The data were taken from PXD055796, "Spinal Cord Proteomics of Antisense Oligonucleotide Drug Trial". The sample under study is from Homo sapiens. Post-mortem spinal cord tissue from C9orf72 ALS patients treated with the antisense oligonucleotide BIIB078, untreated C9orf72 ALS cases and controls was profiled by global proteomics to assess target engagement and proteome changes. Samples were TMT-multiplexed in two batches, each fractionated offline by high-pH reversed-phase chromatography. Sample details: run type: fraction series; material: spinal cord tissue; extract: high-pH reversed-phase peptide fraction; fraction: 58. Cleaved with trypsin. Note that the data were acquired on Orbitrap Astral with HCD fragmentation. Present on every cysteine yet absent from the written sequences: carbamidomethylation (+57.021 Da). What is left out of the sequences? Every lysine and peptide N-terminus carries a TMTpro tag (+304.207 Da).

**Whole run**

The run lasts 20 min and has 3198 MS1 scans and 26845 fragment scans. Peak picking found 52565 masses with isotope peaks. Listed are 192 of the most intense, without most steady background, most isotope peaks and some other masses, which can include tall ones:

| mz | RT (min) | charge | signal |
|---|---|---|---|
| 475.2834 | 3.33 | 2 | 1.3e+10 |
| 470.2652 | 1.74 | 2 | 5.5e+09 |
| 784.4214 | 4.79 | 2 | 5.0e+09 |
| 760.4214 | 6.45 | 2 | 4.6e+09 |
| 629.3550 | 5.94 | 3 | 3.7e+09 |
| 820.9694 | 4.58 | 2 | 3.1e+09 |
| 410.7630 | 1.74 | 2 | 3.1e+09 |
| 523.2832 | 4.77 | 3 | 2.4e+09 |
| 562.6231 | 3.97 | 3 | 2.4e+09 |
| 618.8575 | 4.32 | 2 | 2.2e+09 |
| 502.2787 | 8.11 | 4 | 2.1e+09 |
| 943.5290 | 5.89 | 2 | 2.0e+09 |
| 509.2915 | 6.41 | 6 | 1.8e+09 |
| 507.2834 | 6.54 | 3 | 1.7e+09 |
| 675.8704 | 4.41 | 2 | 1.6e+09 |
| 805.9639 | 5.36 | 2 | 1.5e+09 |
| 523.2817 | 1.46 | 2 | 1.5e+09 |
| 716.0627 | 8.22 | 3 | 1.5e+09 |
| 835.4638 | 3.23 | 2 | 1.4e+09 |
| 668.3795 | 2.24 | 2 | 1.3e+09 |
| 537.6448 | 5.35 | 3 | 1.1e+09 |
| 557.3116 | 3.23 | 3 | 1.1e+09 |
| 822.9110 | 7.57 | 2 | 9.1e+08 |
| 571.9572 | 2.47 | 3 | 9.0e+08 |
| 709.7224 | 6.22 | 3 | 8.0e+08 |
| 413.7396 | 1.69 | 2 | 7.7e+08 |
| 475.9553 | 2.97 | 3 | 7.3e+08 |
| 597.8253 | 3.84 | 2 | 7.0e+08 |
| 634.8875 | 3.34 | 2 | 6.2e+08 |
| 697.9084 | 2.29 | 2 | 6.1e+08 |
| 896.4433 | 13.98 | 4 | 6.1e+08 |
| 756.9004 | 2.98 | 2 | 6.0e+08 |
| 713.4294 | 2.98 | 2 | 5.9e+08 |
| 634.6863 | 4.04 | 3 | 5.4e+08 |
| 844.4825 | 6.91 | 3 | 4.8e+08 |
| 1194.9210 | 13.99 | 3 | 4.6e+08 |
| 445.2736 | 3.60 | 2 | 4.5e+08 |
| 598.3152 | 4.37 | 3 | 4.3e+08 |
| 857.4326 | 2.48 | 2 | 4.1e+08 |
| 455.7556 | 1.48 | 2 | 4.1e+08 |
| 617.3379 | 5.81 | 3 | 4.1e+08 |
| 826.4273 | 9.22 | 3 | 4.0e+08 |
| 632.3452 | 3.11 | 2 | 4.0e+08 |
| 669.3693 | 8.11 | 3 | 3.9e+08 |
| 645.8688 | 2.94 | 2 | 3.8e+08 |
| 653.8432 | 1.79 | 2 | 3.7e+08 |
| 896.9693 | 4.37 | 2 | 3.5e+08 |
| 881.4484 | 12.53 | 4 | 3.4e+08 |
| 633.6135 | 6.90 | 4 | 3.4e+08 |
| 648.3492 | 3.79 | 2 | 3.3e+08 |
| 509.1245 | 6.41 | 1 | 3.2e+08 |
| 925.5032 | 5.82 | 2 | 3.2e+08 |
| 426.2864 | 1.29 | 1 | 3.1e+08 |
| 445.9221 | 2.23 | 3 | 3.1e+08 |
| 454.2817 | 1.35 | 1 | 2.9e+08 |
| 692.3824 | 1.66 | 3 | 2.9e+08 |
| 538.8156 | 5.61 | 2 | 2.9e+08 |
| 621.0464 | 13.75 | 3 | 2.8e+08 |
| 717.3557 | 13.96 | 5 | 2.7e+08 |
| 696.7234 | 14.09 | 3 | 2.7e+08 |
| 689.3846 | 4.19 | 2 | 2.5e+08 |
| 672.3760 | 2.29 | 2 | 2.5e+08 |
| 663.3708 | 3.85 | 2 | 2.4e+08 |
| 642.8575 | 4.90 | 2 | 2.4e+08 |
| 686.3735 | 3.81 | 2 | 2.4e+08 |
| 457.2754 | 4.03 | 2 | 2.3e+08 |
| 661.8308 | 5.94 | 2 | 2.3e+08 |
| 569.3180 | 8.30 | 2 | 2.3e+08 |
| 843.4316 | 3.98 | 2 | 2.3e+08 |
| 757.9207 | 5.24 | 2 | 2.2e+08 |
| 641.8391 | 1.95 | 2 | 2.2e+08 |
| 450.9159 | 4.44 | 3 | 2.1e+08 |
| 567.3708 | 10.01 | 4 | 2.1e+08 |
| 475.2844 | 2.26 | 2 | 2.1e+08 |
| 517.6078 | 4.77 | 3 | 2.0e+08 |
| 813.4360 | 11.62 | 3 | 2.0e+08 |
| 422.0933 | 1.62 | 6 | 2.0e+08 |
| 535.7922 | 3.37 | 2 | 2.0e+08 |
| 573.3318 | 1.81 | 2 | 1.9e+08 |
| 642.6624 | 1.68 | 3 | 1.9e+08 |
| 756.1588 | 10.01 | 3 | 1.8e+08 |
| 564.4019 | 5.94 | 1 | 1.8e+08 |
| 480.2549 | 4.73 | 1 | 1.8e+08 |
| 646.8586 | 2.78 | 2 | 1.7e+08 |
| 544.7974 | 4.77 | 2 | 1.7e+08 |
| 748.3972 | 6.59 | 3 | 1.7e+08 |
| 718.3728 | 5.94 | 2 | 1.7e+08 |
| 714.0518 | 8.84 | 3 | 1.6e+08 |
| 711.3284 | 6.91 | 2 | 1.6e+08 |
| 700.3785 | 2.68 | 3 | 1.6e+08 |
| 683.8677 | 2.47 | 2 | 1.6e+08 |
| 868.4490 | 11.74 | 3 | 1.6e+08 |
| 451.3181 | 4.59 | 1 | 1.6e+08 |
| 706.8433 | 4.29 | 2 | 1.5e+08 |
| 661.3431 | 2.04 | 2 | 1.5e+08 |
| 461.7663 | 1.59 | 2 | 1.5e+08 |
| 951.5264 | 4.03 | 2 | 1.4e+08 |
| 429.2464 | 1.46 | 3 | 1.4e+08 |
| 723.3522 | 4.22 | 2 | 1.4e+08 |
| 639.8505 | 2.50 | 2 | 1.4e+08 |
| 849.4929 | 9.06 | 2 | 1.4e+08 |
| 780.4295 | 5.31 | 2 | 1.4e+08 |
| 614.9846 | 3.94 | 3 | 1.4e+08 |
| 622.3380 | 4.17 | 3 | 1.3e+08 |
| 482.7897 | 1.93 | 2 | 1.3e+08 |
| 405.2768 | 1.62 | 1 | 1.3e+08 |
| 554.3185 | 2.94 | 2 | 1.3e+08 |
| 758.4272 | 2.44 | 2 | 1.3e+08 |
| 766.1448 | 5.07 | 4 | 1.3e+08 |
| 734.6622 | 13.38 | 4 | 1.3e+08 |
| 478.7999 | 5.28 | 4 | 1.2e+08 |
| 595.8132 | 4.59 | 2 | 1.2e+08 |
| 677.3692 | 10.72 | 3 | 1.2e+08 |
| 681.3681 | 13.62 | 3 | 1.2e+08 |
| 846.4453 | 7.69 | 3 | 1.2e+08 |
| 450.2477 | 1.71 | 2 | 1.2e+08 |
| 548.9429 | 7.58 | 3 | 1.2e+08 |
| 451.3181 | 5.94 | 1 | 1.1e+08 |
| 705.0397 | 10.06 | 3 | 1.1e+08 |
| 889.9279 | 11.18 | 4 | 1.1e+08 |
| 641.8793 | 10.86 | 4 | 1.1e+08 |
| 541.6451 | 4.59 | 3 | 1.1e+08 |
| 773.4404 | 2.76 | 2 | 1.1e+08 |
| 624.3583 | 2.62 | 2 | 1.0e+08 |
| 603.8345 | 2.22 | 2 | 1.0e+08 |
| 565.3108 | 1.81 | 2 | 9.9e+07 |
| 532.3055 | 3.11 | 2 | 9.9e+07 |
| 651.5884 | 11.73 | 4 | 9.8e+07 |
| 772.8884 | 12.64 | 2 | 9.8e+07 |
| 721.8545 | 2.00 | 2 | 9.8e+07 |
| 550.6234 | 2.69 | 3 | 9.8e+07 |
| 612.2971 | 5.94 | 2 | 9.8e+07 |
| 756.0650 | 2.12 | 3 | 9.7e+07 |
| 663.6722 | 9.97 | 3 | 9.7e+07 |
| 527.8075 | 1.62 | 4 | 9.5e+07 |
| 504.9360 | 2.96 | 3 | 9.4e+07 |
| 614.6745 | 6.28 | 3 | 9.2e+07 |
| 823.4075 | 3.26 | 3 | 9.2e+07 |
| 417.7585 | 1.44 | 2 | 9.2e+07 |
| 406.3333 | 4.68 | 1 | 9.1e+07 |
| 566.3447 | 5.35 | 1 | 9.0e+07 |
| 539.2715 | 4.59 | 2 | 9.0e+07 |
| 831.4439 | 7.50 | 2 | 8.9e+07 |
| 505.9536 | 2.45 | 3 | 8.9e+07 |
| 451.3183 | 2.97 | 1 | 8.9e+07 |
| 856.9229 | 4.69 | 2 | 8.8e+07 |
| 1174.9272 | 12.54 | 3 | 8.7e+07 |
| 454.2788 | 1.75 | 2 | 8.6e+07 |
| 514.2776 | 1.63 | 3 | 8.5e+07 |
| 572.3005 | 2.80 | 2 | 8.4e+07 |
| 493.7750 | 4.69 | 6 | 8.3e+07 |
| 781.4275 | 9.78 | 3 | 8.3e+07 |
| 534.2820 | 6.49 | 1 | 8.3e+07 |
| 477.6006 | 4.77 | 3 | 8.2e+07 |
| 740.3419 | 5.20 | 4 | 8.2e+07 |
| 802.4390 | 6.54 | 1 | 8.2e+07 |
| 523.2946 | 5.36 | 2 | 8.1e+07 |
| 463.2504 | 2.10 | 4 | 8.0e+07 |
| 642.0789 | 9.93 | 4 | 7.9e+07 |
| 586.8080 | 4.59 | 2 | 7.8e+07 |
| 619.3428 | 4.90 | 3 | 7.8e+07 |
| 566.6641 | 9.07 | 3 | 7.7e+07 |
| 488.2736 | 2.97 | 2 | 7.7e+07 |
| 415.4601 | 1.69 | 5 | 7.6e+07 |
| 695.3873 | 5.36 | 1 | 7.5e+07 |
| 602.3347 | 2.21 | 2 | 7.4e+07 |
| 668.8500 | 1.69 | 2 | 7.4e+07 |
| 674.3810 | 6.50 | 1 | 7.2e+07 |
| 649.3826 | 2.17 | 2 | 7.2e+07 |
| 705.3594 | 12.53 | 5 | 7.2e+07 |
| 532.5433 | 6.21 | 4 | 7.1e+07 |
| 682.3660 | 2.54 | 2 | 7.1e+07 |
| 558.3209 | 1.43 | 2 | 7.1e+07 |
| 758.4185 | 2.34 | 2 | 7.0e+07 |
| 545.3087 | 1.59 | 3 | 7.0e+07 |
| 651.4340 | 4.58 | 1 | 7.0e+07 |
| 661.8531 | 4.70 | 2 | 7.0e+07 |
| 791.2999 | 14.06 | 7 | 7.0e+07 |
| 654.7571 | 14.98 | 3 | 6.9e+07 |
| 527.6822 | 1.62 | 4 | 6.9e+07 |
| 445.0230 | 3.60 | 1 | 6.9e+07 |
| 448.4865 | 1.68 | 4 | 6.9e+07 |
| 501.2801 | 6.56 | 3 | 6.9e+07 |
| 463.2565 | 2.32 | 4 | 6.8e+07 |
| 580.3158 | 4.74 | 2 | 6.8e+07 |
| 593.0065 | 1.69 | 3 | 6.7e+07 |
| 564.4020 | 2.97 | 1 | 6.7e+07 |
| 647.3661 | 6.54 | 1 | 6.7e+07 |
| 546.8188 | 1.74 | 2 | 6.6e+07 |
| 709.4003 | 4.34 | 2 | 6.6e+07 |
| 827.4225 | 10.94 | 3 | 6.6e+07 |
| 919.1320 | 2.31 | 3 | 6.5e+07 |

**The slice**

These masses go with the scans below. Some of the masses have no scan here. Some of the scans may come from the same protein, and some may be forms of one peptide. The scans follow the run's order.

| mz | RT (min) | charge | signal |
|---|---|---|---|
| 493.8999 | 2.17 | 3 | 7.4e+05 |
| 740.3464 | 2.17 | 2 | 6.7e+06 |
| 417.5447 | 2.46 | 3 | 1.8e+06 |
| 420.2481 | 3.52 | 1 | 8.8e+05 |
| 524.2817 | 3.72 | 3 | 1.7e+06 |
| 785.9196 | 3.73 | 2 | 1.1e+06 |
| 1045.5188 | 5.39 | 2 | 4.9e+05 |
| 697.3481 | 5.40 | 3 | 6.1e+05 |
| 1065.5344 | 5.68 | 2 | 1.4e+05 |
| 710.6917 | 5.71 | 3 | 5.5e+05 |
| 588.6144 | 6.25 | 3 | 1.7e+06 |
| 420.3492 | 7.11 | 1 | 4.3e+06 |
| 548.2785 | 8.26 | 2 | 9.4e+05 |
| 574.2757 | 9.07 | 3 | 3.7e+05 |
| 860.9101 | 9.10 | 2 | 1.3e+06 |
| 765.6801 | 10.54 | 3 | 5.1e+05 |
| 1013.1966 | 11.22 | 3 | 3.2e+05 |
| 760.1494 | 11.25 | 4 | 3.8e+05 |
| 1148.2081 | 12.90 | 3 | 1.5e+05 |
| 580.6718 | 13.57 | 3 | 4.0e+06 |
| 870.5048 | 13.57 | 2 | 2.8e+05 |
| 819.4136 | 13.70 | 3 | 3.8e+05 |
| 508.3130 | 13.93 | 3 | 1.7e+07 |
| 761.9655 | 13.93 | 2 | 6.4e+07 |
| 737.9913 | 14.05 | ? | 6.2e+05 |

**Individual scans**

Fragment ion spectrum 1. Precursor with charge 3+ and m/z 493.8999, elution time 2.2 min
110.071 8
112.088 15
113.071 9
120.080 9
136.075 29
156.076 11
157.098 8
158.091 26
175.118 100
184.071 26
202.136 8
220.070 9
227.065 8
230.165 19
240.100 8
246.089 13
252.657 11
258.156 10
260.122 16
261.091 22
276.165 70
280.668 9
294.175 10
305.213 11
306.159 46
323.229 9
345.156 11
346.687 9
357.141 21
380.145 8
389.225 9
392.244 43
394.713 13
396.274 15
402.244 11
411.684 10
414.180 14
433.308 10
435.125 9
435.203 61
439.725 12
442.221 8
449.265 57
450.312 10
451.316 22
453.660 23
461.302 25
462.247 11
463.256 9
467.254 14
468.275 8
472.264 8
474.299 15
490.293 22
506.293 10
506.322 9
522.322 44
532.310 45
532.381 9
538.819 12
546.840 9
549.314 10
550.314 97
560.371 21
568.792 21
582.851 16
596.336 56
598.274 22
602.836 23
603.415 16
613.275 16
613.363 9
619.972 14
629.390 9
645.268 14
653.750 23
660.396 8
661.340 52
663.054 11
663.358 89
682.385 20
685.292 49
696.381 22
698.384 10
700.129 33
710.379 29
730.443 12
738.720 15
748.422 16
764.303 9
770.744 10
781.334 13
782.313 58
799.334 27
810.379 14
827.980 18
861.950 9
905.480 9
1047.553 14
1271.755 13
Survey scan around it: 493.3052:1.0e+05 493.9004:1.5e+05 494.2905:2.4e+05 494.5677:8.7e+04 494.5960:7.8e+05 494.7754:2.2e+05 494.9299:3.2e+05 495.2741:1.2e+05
Interpreted peaks: y1 (175.12), y2 (306.16), y3 (435.20), y5 (685.29), y6 (799.33), b1 (392.24), b2 (449.27), b3 (550.31), y1-NH3 (158.09), y6-H2O (781.33), y6-NH3 (782.31), a3 (522.32), int(SYE) (380.15), immonium R-NH3 (112.09), immonium Y (136.08), intact tag (305.21)
Candidate sequences:
  SGTMNSYEMR (prob. 0.99)
Source protein: Calpain-2 catalytic subunit (CAPN2, P17655)

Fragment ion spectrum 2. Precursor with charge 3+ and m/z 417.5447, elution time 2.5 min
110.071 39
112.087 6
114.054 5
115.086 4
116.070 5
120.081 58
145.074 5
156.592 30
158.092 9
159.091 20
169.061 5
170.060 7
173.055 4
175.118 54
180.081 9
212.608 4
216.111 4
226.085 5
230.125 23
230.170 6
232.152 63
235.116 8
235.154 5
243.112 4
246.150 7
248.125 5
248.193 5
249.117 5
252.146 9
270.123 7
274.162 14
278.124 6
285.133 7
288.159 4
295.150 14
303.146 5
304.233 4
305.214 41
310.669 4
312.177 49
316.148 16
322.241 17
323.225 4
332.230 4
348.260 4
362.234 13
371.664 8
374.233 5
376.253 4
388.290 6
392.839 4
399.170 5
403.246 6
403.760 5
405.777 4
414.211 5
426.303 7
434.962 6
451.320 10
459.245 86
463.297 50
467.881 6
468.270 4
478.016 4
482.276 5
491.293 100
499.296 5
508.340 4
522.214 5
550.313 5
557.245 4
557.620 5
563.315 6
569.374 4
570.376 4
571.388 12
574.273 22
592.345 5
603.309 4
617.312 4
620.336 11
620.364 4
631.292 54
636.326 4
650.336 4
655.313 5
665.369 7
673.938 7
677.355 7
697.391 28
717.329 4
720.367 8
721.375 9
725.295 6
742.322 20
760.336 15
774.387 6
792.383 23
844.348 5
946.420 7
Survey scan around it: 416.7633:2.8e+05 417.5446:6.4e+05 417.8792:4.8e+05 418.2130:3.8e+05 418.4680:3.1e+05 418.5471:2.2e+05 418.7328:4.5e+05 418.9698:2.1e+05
Interpreted peaks: y1 (175.12), y2 (312.18), y2++ (156.59), y3 (459.25), y3++ (230.13), y4 (574.27), y5 (631.29), y5++ (316.15), y6 (760.34), b1 (491.29), b2 (620.34), b3 (677.36), b4 (792.38), y1-NH3 (158.09), y2-NH3 (295.15), y4-NH3 (557.25), y6-H2O (742.32), y6-H2O++ (371.66), a1 (463.30), a2 (592.35), int(GD) (173.06), int(FH) (285.13), immonium H (110.07), immonium R-NH3 (112.09), immonium F (120.08), immonium W (159.09), intact tag (305.21)
Candidate sequences:
  WEGDFHR (prob. 0.99)
Source protein: Cysteine--tRNA ligase, cytoplasmic (CARS1, P49589)

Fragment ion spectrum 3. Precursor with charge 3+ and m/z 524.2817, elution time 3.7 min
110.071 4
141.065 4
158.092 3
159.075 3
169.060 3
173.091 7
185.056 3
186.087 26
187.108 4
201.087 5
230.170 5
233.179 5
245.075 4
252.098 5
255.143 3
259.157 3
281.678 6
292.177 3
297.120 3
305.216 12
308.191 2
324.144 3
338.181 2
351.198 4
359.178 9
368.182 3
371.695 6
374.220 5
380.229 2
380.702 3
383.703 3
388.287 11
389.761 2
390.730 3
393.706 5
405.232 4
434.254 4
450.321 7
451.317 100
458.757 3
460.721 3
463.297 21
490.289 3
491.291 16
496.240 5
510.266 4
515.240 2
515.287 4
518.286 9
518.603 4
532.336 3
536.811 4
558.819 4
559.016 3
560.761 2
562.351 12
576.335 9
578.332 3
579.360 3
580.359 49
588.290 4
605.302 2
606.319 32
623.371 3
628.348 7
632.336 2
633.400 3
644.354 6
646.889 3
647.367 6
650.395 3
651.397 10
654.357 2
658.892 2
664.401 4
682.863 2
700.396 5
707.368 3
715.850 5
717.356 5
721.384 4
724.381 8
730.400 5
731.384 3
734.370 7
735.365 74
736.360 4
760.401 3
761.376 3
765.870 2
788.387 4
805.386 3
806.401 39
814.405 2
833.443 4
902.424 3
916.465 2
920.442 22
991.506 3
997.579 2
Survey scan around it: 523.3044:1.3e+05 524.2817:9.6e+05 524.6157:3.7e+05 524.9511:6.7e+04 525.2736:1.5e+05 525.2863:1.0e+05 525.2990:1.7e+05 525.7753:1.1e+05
Interpreted peaks: y1 (451.32), y2 (580.36), y3 (651.40), b1 (491.29), b2 (606.32), b3 (735.37), b4 (806.40), b5 (920.44), y2-H2O (562.35), y2-H2O++ (281.68), y4-H2O++ (374.22), b3-H2O (717.36), b4-H2O (788.39), b5-H2O (902.42), a1 (463.30), a2 (578.33), a3 (707.37), parent-NH3+++ (518.60), int(AN-CO) (158.09), int(EA-CO) (173.09), int(AN) (186.09), int(EA) (201.09), int(DE) (245.08)
Candidate sequences:
  WDEANAEK (prob. 0.99)
Source protein: Oxysterol-binding protein 1 (OSBP, P22059)

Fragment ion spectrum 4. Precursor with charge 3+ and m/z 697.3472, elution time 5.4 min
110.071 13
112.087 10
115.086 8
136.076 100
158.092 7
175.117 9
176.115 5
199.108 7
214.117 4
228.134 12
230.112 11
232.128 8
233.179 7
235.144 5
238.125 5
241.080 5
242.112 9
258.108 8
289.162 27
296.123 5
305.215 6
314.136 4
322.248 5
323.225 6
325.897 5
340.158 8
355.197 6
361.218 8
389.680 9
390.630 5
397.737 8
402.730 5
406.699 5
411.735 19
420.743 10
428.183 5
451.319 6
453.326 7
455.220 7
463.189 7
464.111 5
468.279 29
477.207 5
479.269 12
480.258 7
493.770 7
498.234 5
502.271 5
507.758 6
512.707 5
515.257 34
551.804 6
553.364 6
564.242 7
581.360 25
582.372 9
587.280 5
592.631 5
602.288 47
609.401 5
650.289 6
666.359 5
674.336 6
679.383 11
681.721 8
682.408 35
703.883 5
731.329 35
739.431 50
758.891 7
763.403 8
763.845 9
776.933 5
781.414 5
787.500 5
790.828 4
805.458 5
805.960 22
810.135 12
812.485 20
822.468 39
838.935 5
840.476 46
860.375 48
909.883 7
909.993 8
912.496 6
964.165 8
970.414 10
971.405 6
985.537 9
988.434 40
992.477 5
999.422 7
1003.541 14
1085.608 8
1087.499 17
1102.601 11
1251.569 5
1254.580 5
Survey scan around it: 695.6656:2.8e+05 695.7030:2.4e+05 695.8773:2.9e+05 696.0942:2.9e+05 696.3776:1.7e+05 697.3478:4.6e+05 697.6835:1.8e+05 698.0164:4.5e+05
Interpreted peaks: y1 (175.12), y3 (289.16), y5 (515.26), y6 (602.29), y7 (731.33), y8 (860.38), y9 (988.43), y10 (1087.50), b1 (468.28), b2 (581.36), b3 (682.41), b4 (739.43), b5 (840.48), b6 (1003.54), b7 (1102.60), y1-NH3 (158.09), y5-NH3 (498.23), y9-H2O (970.41), y9-NH3 (971.41), b5-H2O (822.47), b6-H2O (985.54), a2 (553.36), a5 (812.49), int(VQ) (228.13), int(QE-CO) (230.11), int(QE) (258.11), int(ESP-H2O) (296.12), int(ESP) (314.14), immonium R-NH3 (112.09), immonium Y (136.08), intact tag (305.22)
Candidate sequences:
  YLTGTYVQEESPEGGR (prob. 0.99)
Source protein: Arf-GAP with GTPase, ANK repeat and PH domain-containing protein 1 (AGAP1, Q9UPQ3) (or a close relative)

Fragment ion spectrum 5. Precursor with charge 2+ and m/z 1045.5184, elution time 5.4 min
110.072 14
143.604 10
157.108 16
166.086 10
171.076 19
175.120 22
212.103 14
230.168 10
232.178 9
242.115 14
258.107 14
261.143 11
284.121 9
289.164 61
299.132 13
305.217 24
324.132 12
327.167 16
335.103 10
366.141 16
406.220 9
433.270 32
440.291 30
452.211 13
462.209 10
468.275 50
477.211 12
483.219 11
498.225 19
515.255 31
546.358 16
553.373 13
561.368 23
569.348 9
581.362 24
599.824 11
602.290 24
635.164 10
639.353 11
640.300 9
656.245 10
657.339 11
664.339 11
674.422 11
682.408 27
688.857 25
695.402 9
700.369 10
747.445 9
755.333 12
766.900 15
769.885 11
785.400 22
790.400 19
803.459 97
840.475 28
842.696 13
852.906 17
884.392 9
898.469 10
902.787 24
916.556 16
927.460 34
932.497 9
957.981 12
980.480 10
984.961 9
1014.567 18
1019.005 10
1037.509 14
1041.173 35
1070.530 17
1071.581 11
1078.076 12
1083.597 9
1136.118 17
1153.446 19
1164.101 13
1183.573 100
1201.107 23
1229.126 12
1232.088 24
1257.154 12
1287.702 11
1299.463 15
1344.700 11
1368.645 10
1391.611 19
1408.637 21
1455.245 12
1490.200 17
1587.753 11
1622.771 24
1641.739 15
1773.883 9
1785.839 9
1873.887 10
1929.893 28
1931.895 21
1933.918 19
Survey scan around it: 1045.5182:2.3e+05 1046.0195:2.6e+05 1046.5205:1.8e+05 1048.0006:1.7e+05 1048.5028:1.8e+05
Same neutral mass as scan 4, in a different charge state and at about the same time. Recurring here: that scan's b1, b2, b3, b5, y1, y3, y5 and y6.
Interpreted peaks: y1 (175.12), y3 (289.16), y5 (515.26), y6 (602.29), y13 (1408.64), y14++ (755.33), y15 (1622.77), b1 (468.28), b2 (581.36), b3 (682.41), b5 (840.48), y1-H2O (157.11), y5-NH3 (498.23), y13-NH3 (1391.61), a1 (440.29), a2 (553.37), intact tag (305.22)
Candidate sequences:
  YLTGTYVQEESPEGGR (prob. 0.99)
Source protein: Arf-GAP with GTPase, ANK repeat and PH domain-containing protein 1 (AGAP1, Q9UPQ3) (or a close relative)

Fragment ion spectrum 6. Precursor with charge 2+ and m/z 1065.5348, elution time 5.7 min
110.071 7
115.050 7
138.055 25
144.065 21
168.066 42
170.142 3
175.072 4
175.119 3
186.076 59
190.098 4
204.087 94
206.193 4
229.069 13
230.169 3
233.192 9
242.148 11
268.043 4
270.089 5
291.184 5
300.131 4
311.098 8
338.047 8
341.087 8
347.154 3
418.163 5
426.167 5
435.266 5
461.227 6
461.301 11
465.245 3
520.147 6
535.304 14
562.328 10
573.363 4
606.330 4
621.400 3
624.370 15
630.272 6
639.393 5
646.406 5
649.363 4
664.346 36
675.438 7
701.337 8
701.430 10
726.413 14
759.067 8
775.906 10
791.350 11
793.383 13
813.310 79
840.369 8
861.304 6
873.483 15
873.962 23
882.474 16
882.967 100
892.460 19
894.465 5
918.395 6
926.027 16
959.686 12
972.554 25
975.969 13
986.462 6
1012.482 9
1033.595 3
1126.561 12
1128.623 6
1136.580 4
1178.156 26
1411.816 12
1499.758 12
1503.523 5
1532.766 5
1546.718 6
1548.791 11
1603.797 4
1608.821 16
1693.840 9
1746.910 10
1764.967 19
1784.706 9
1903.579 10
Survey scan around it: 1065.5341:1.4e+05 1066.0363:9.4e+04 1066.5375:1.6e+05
Interpreted peaks: y4 (726.41), y5 (873.48), y6 (972.55), b2 (535.30), b3 (664.35), b4 (793.38), b5 (892.46), b7 (1126.56), HexNAc fragment (138.06), HexNAc fragment (144.07), HexNAc-2H2O (168.07), HexNAc-H2O (186.08), HexNAc (204.09), Y0++ (882.97)
Candidate sequences:
  TEEEVFSGMK plus O-linked sugar of composition HexNAc1Hex1 (+365.132 Da), site not determined (prob. 0.90)
Source protein: Versican core protein (VCAN, P13611)

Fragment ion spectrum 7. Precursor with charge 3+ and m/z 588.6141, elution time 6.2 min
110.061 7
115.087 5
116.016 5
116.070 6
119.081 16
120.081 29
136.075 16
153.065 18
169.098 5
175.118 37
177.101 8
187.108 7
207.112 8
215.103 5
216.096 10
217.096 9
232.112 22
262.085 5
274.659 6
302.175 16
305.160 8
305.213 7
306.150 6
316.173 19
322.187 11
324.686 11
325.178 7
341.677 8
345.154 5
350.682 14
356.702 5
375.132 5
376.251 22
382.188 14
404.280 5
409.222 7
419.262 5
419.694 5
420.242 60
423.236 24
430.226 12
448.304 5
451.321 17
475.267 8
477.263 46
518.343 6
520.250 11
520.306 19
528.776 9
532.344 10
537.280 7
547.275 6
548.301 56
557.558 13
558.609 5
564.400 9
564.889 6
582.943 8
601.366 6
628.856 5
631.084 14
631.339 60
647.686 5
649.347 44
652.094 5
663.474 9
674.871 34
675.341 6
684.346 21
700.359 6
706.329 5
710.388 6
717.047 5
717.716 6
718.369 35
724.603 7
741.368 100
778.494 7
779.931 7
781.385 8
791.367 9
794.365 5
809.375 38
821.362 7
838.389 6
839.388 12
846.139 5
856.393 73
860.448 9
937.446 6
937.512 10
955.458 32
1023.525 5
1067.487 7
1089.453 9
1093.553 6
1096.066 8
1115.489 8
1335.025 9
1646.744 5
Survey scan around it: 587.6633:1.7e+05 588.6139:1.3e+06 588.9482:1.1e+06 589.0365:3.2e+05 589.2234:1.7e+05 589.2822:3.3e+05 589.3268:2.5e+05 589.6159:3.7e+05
Interpreted peaks: y1 (175.12), y2 (322.19), y3 (423.24), y4 (537.28), y5 (684.35), y6 (741.37), y7 (856.39), y8 (955.46), y9 (1115.49), b1 (420.24), b2 (477.26), b3 (548.30), b4 (649.35), b5 (809.38), y2-NH3 (305.16), y4-NH3 (520.25), y7-H2O (838.39), y7-H2O++ (419.69), y8-H2O (937.45), b4-H2O (631.34), b5-H2O (791.37), a3 (520.31), a5 (781.39), parent-NH3+++ (582.94), int(VD-CO) (187.11), int(VD) (215.10), int(NT) (216.10), int(TC) (262.09), int(CVD) (375.13), immonium F (120.08), intact tag (305.21)
Candidate sequences:
  N[+0.9840]GATCVDGFNTFR (prob. 0.99)
Source protein: Versican core protein (VCAN, P13611)

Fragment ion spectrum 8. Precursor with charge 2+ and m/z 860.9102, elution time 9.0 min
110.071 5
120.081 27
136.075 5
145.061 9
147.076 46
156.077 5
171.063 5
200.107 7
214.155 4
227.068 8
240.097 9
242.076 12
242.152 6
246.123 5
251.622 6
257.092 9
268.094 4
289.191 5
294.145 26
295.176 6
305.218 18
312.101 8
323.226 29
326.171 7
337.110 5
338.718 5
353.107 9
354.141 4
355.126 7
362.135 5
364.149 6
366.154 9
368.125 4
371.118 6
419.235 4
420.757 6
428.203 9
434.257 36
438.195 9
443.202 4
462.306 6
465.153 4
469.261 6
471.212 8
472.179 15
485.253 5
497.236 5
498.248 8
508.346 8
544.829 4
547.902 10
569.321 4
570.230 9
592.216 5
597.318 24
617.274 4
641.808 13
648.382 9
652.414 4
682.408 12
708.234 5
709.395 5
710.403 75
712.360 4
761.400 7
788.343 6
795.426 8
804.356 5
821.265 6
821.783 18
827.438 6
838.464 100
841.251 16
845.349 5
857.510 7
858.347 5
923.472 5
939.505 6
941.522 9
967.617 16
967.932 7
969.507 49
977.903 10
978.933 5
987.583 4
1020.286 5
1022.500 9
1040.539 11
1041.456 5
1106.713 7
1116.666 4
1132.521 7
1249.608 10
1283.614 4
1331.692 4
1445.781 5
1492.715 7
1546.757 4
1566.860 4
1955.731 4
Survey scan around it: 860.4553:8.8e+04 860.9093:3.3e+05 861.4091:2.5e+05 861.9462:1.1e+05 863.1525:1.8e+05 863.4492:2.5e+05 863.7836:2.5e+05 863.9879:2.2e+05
Interpreted peaks: y1 (147.08), y2 (294.15), y4 (438.20), b1 (434.26), b2 (597.32), b3 (710.40), b4 (838.46), b5 (969.51), b6 (1040.54), b8 (1283.61), y3-NH3 (364.15), a2 (569.32), a3 (682.41), int(GS) (145.06), immonium F (120.08), immonium Y (136.08)
Candidate sequences:
  EYLQMAQN[+0.9840]GSFQ (prob. 0.85)
Source protein: Cysteine--tRNA ligase, cytoplasmic (CARS1, P49589)

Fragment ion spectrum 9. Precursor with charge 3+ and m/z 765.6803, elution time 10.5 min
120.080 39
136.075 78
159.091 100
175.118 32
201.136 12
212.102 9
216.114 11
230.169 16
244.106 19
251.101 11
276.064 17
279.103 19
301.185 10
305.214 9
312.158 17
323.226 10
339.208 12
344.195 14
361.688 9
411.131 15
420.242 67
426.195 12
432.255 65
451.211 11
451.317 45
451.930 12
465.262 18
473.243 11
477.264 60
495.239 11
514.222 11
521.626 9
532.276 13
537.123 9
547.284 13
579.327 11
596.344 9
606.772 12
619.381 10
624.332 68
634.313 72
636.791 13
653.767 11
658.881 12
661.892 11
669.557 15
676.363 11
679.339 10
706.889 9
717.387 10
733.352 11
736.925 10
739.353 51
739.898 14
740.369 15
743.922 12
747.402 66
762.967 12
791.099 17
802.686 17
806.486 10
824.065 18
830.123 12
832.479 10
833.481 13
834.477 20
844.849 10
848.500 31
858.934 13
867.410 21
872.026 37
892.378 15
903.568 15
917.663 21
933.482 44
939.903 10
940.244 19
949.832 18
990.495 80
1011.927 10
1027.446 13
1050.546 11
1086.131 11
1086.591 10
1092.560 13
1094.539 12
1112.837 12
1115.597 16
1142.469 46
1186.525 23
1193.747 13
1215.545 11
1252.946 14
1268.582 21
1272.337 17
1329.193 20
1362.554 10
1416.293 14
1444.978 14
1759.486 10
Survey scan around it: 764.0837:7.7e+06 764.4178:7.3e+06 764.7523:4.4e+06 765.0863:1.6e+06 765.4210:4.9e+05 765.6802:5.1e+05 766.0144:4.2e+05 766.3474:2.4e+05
Interpreted peaks: y1 (175.12), y4 (432.26), y5 (547.28), y6 (634.31), y7 (747.40), y8 (933.48), y9 (990.50), y11 (1268.58), b1 (420.24), b2 (477.26), b3 (624.33), b4 (739.35), b5 (867.41), b6 (1027.45), b7 (1142.47), b9 (1362.55), y3-NH3 (344.20), a3 (596.34), int(GW-CO) (216.11), int(GW) (244.11), int(CD) (276.06), immonium F (120.08), immonium Y (136.08), immonium W (159.09), intact tag (305.21)
Candidate sequences:
  N[+0.9840]GFDQCDYGWLSDASVR (prob. 0.99)
Source protein: Versican core protein (VCAN, P13611)

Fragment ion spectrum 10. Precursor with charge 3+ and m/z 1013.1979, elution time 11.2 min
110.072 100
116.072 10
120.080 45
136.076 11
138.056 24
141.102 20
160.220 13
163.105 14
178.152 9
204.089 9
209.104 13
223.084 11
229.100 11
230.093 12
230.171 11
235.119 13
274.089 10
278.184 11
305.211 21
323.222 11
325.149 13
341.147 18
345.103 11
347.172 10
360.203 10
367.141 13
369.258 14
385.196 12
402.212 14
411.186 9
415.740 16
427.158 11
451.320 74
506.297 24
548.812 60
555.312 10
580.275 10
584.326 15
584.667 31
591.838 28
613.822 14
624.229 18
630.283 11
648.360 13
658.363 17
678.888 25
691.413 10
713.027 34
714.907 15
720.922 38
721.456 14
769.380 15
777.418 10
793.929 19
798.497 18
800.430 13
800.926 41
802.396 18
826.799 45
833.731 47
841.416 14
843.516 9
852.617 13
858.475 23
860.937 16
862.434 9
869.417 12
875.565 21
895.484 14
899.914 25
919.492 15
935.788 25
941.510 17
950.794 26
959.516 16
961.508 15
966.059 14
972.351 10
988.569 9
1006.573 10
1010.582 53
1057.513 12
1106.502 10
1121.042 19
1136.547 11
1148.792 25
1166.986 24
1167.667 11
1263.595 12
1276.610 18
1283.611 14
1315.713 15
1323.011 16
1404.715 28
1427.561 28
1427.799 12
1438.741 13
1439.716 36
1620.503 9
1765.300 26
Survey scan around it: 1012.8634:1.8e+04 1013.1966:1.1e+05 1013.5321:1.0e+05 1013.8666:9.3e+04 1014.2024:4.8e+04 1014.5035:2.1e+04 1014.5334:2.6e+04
Interpreted peaks: y1 (451.32), y4 (798.50), y6 (1010.58), y8++ (613.82), y10 (1438.74), y13++ (862.43), b1++ (369.26), b4++ (548.81), b5 (1167.67), b5++ (584.33), b7 (1427.80), b9++ (800.43), immonium F (120.08), intact tag (305.21)
Candidate sequences:
  KDEDAFLGDPDTDPDSFLK (prob. 0.99)
Source protein: Glutathione hydrolase 7 (GGT7, Q9UJ14)

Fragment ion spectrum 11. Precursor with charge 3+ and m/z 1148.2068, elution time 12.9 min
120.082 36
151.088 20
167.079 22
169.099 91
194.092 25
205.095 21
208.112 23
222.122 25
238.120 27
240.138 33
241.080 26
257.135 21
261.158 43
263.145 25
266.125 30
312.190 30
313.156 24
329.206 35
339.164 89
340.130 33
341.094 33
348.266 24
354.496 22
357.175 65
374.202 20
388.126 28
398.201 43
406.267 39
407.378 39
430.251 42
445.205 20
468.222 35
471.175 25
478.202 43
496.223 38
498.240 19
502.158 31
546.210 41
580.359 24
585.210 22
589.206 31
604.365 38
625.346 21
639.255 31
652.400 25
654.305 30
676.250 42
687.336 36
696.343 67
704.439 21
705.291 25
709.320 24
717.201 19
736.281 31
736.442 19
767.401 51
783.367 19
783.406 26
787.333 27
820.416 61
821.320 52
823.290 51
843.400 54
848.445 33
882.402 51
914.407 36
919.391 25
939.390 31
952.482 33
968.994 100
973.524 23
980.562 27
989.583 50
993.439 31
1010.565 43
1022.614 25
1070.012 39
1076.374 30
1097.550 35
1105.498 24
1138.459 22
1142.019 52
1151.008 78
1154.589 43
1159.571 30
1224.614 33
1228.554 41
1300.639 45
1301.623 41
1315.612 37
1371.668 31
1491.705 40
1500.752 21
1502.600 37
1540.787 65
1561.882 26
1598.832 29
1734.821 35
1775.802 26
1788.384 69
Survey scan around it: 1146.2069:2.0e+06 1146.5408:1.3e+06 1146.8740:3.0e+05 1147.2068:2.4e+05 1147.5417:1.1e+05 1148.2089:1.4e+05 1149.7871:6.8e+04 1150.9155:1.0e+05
Interpreted peaks: y10 (1228.55), y11 (1315.61), y14++ (882.40), y8-NH3++ (498.24), immonium F (120.08)
Candidate sequences:
  SSPDPTSTLSN[+0.9840]TVSYERSTDGSFQDRFR (prob. 0.30)
  SSPDPTSTLSNTVSYERSTDGSFQ[+0.9840]DRFR (prob. 0.20)
  GYSISAGSDADTENEAVMSPEHAMRLWGR via the M+1 peak (prob. 0.15)
  SSPDPTSTLSNTVSYERSTDGSFQDRFR via the M+1 peak (prob. 0.10)
Source protein: Versican core protein (VCAN, P13611), if the peptide is right

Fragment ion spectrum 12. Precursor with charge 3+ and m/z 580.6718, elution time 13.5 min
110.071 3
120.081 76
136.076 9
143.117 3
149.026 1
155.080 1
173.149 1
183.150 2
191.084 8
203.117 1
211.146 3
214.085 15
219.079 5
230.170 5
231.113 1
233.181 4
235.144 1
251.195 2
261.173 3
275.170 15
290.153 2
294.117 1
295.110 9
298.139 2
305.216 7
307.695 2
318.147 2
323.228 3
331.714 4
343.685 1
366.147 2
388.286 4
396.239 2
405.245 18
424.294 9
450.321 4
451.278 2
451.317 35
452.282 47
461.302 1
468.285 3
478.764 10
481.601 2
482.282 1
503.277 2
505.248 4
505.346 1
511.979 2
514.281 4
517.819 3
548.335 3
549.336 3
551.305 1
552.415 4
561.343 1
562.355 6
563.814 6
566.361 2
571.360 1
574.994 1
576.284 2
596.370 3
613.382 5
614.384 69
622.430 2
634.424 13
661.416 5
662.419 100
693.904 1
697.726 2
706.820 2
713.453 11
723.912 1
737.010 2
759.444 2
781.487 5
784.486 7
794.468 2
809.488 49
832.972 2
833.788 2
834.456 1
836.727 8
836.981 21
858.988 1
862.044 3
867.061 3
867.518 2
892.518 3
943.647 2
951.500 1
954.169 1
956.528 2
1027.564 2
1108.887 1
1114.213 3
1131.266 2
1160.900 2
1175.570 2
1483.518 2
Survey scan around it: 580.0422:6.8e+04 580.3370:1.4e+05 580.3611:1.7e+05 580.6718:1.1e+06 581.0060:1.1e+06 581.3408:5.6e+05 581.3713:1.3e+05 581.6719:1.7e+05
Interpreted peaks: y1 (451.32), y2 (614.38), y2++ (307.70), y3 (713.45), y4 (784.49), b1 (452.28), b2 (549.34), b3 (662.42), b4 (809.49), b5 (956.53), b6 (1027.56), y2-H2O (596.37), a3 (634.42), parent-NH3+++ (574.99), int(PL-CO) (183.15), int(M[+15.9949]A-CO) (191.08), int(PL) (211.15), int(M[+15.9949]A) (219.08), int(FM[+15.9949]) (295.11), int(M[+15.9949]AV) (318.15), int(FM[+15.9949]A) (366.15), int(PLFM[+15.9949]) (505.25), int(PLFM[+15.9949]A) (576.28), immonium F (120.08), immonium Y (136.08), intact tag (305.22)
Candidate sequences:
  FPLFM[+15.9949]AVYK (prob. 0.99)
Source protein: Glycerol-3-phosphate dehydrogenase [NAD(+)], cytoplasmic (GPD1, P21695)

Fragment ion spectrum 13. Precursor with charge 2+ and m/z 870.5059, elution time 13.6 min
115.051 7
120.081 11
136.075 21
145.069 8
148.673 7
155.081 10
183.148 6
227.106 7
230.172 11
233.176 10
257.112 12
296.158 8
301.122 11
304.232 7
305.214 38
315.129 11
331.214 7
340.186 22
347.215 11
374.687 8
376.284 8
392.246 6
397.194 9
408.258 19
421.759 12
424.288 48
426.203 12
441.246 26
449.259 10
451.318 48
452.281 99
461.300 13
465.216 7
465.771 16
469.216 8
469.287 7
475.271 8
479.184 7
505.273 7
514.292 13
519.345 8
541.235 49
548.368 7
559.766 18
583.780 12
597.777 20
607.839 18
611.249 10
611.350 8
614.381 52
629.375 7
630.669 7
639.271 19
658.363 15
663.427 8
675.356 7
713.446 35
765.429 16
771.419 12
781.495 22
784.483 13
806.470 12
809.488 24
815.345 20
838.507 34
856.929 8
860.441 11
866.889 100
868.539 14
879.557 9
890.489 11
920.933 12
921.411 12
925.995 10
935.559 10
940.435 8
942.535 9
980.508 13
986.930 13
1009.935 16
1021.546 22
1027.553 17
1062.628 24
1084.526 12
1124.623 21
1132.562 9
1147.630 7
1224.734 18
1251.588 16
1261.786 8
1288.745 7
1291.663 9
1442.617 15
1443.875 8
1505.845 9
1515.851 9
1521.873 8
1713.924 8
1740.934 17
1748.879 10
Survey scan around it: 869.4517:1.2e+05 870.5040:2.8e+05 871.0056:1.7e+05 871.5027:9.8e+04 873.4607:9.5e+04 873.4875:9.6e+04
Same neutral mass as scan 12, in a different charge state and at about the same time. Recurring here: scan 12's b1, b4, b6, y1, y2, y3 and y4.
Interpreted peaks: y1 (451.32), y2 (614.38), y3 (713.45), y4 (784.48), y8 (1288.75), b1 (452.28), b4 (809.49), b6 (1027.55), y8-CH4SO (1224.73), b7-CH4SO (1062.63), a1 (424.29), a4 (781.50), parent-CH4SO++ (838.51), int(FM[+15.9949]AV) (465.22), immonium F (120.08), immonium Y (136.08), intact tag (305.21)
Candidate sequences:
  FPLFM[+15.9949]AVYK (prob. 0.99)
Source protein: Glycerol-3-phosphate dehydrogenase [NAD(+)], cytoplasmic (GPD1, P21695)

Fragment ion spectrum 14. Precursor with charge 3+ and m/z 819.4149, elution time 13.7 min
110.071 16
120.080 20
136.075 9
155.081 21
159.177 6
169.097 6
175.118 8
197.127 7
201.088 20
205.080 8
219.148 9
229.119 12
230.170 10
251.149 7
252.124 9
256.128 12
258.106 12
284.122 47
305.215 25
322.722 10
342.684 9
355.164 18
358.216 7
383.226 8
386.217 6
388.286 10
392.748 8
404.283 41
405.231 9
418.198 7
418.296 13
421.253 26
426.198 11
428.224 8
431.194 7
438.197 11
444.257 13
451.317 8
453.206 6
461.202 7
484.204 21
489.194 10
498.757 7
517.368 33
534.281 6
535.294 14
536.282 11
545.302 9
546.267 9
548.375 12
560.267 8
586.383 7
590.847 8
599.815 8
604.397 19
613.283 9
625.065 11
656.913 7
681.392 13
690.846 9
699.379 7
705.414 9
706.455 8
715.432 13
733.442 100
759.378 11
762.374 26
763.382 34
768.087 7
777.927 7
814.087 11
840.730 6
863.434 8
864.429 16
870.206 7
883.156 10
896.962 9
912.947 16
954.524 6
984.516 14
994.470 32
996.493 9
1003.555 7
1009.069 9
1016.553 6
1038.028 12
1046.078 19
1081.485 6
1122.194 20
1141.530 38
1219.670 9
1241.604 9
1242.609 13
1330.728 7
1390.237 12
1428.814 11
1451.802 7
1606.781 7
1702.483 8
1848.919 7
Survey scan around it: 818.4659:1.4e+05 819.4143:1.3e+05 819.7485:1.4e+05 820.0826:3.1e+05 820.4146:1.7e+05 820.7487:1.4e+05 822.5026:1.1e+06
Interpreted peaks: y1 (175.12), y3 (421.25), y4 (536.28), y6 (762.37), y7 (863.43), y8 (994.47), y9 (1141.53), b1 (404.28), b2 (517.37), b3 (604.40), b4 (733.44), b7 (1016.55), b3-H2O (586.38), b4-H2O (715.43), int(GEA) (258.11), int(EPG) (284.12), int(PGEAE) (484.20), int(PEDF) (489.19), immonium F (120.08), intact tag (305.22)
Candidate sequences:
  VISEPGEAEVFMTPEDFVR (prob. 0.99)
Source protein: Calcium uptake protein 1, mitochondrial (MICU1, Q9BPX6)

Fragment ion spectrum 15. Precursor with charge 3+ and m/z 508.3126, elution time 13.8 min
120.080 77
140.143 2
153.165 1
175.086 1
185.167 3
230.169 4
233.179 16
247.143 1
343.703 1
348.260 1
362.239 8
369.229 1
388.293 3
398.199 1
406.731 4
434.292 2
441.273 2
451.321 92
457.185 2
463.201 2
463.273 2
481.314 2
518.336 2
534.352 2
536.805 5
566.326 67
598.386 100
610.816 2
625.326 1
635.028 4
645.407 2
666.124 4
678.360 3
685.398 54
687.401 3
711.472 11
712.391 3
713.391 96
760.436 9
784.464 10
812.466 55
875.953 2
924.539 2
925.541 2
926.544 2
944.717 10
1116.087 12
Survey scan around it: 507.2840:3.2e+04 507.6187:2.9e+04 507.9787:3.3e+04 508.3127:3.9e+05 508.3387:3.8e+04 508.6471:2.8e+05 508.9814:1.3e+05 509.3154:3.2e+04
Interpreted peaks: y1 (451.32), y2 (598.39), y3 (711.47), b1 (362.24), b3 (566.33), b4 (713.39), b5 (812.47), b6 (925.54), y1-NH3 (434.29), a2 (481.31), a4 (685.40), a5 (784.46), int(FV) (247.14), immonium F (120.08), b6 M+1 (926.54)
Candidate sequences:
  GFGFVLFK (prob. 0.98)
Source protein: Heterogeneous nuclear ribonucleoprotein D-like (HNRNPDL, O14979) (or a close relative)

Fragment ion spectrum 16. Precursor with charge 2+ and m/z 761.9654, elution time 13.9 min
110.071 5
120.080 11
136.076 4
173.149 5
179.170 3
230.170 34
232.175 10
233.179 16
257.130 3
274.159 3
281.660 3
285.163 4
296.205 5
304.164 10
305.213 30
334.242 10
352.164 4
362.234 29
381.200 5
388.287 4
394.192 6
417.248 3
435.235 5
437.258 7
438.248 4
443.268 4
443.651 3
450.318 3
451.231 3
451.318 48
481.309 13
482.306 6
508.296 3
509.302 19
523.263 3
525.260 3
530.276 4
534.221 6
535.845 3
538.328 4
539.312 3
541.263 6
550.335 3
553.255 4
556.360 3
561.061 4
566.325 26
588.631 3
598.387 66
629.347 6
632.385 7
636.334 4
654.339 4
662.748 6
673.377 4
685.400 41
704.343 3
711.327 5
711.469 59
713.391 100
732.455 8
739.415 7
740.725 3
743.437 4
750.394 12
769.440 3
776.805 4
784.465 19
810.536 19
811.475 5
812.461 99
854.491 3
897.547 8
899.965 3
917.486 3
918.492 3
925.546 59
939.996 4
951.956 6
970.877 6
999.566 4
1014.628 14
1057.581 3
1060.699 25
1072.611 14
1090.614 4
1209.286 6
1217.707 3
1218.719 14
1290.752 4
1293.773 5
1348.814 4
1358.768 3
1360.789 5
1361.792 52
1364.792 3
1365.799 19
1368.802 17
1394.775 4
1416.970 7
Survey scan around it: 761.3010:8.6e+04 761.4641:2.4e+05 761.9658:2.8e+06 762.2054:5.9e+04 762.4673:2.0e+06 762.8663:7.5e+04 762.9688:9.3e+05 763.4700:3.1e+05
Same neutral mass as scan 15, in a different charge state and at about the same time. Recurring here: scan 15's b1, b3, b4, b5, b6, y1, y2 and y3.
Interpreted peaks: y1 (451.32), y2 (598.39), y3 (711.47), y4 (810.54), y6 (1014.63), b1 (362.23), b2 (509.30), b3 (566.33), b4 (713.39), b5 (812.46), b6 (925.55), b7 (1072.61), a1 (334.24), a2 (481.31), a3 (538.33), a4 (685.40), a5 (784.47), a6 (897.55), int(GFV) (304.16), int(FGF) (352.16), int(GFVL) (417.25), int(FGFV) (451.23), immonium F (120.08), intact tag (305.21)
Candidate sequences:
  GFGFVLFK (prob. 0.99)
Source protein: Heterogeneous nuclear ribonucleoprotein D-like (HNRNPDL, O14979) (or a close relative)

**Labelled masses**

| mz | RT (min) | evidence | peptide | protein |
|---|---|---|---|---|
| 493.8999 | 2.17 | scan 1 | SGTMNSYEMR | CAPN2 |
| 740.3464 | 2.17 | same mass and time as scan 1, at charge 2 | SGTMNSYEMR | CAPN2 |
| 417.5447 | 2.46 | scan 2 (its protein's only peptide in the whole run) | WEGDFHR | CARS1 (rests on one peptide) |
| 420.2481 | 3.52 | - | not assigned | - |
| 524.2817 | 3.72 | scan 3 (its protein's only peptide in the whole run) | WDEANAEK | OSBP (rests on one peptide) |
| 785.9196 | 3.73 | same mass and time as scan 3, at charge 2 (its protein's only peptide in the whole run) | WDEANAEK | OSBP (rests on one peptide) |
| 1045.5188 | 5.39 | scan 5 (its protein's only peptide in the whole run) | YLTGTYVQEESPEGGR | AGAP1 (or a close relative) (rests on one peptide) |
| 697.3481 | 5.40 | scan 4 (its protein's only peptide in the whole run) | YLTGTYVQEESPEGGR | AGAP1 (or a close relative) (rests on one peptide) |
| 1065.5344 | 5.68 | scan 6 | TEEEVFSGMK with O-linked sugar of composition HexNAc1Hex1 (+365.132 Da); the site is not settled | VCAN |
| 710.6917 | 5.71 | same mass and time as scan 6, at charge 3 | TEEEVFSGMK with O-linked sugar of composition HexNAc1Hex1 (+365.132 Da) (unlocalised) | VCAN |
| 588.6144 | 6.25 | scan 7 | N[+0.9840]GATCVDGFNTFR | VCAN |
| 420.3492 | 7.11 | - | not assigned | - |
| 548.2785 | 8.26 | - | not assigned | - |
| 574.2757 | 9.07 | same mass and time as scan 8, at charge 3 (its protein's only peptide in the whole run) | EYLQMAQN[+0.9840]GSFQ | CARS1 (rests on one peptide) |
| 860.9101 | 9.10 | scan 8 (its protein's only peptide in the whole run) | EYLQMAQN[+0.9840]GSFQ | CARS1 (rests on one peptide) |
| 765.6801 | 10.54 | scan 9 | N[+0.9840]GFDQCDYGWLSDASVR | VCAN |
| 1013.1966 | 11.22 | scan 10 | KDEDAFLGDPDTDPDSFLK | GGT7 |
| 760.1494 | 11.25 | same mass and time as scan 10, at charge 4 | KDEDAFLGDPDTDPDSFLK | GGT7 |
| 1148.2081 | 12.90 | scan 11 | SSPDPTSTLSN[+0.9840]TVSYERSTDGSFQDRFR (only a guess) | VCAN, if the peptide is right |
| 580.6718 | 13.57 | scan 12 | FPLFM[+15.9949]AVYK | GPD1 |
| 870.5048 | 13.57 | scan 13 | FPLFM[+15.9949]AVYK | GPD1 |
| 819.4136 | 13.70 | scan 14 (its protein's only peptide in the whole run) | VISEPGEAEVFMTPEDFVR | MICU1 (rests on one peptide) |
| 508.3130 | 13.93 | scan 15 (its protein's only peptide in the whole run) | GFGFVLFK | HNRNPDL (or a close relative) (rests on one peptide) |
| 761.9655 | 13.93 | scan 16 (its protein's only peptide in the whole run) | GFGFVLFK | HNRNPDL (or a close relative) (rests on one peptide) |
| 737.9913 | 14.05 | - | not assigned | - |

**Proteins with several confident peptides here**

- Scans 2 and 8: 2 peptides of Cysteine--tRNA ligase, cytoplasmic (CARS1, P49589). These scans cover residues 219-225 and 737-748 of its 748 residues.
- Scans 6, 7 and 9: 3 peptides of Versican core protein (VCAN, P13611). These scans cover residues 289-305, 716-725 and 3138-3150 of its 3396 residues. Scan 11 may belong here too.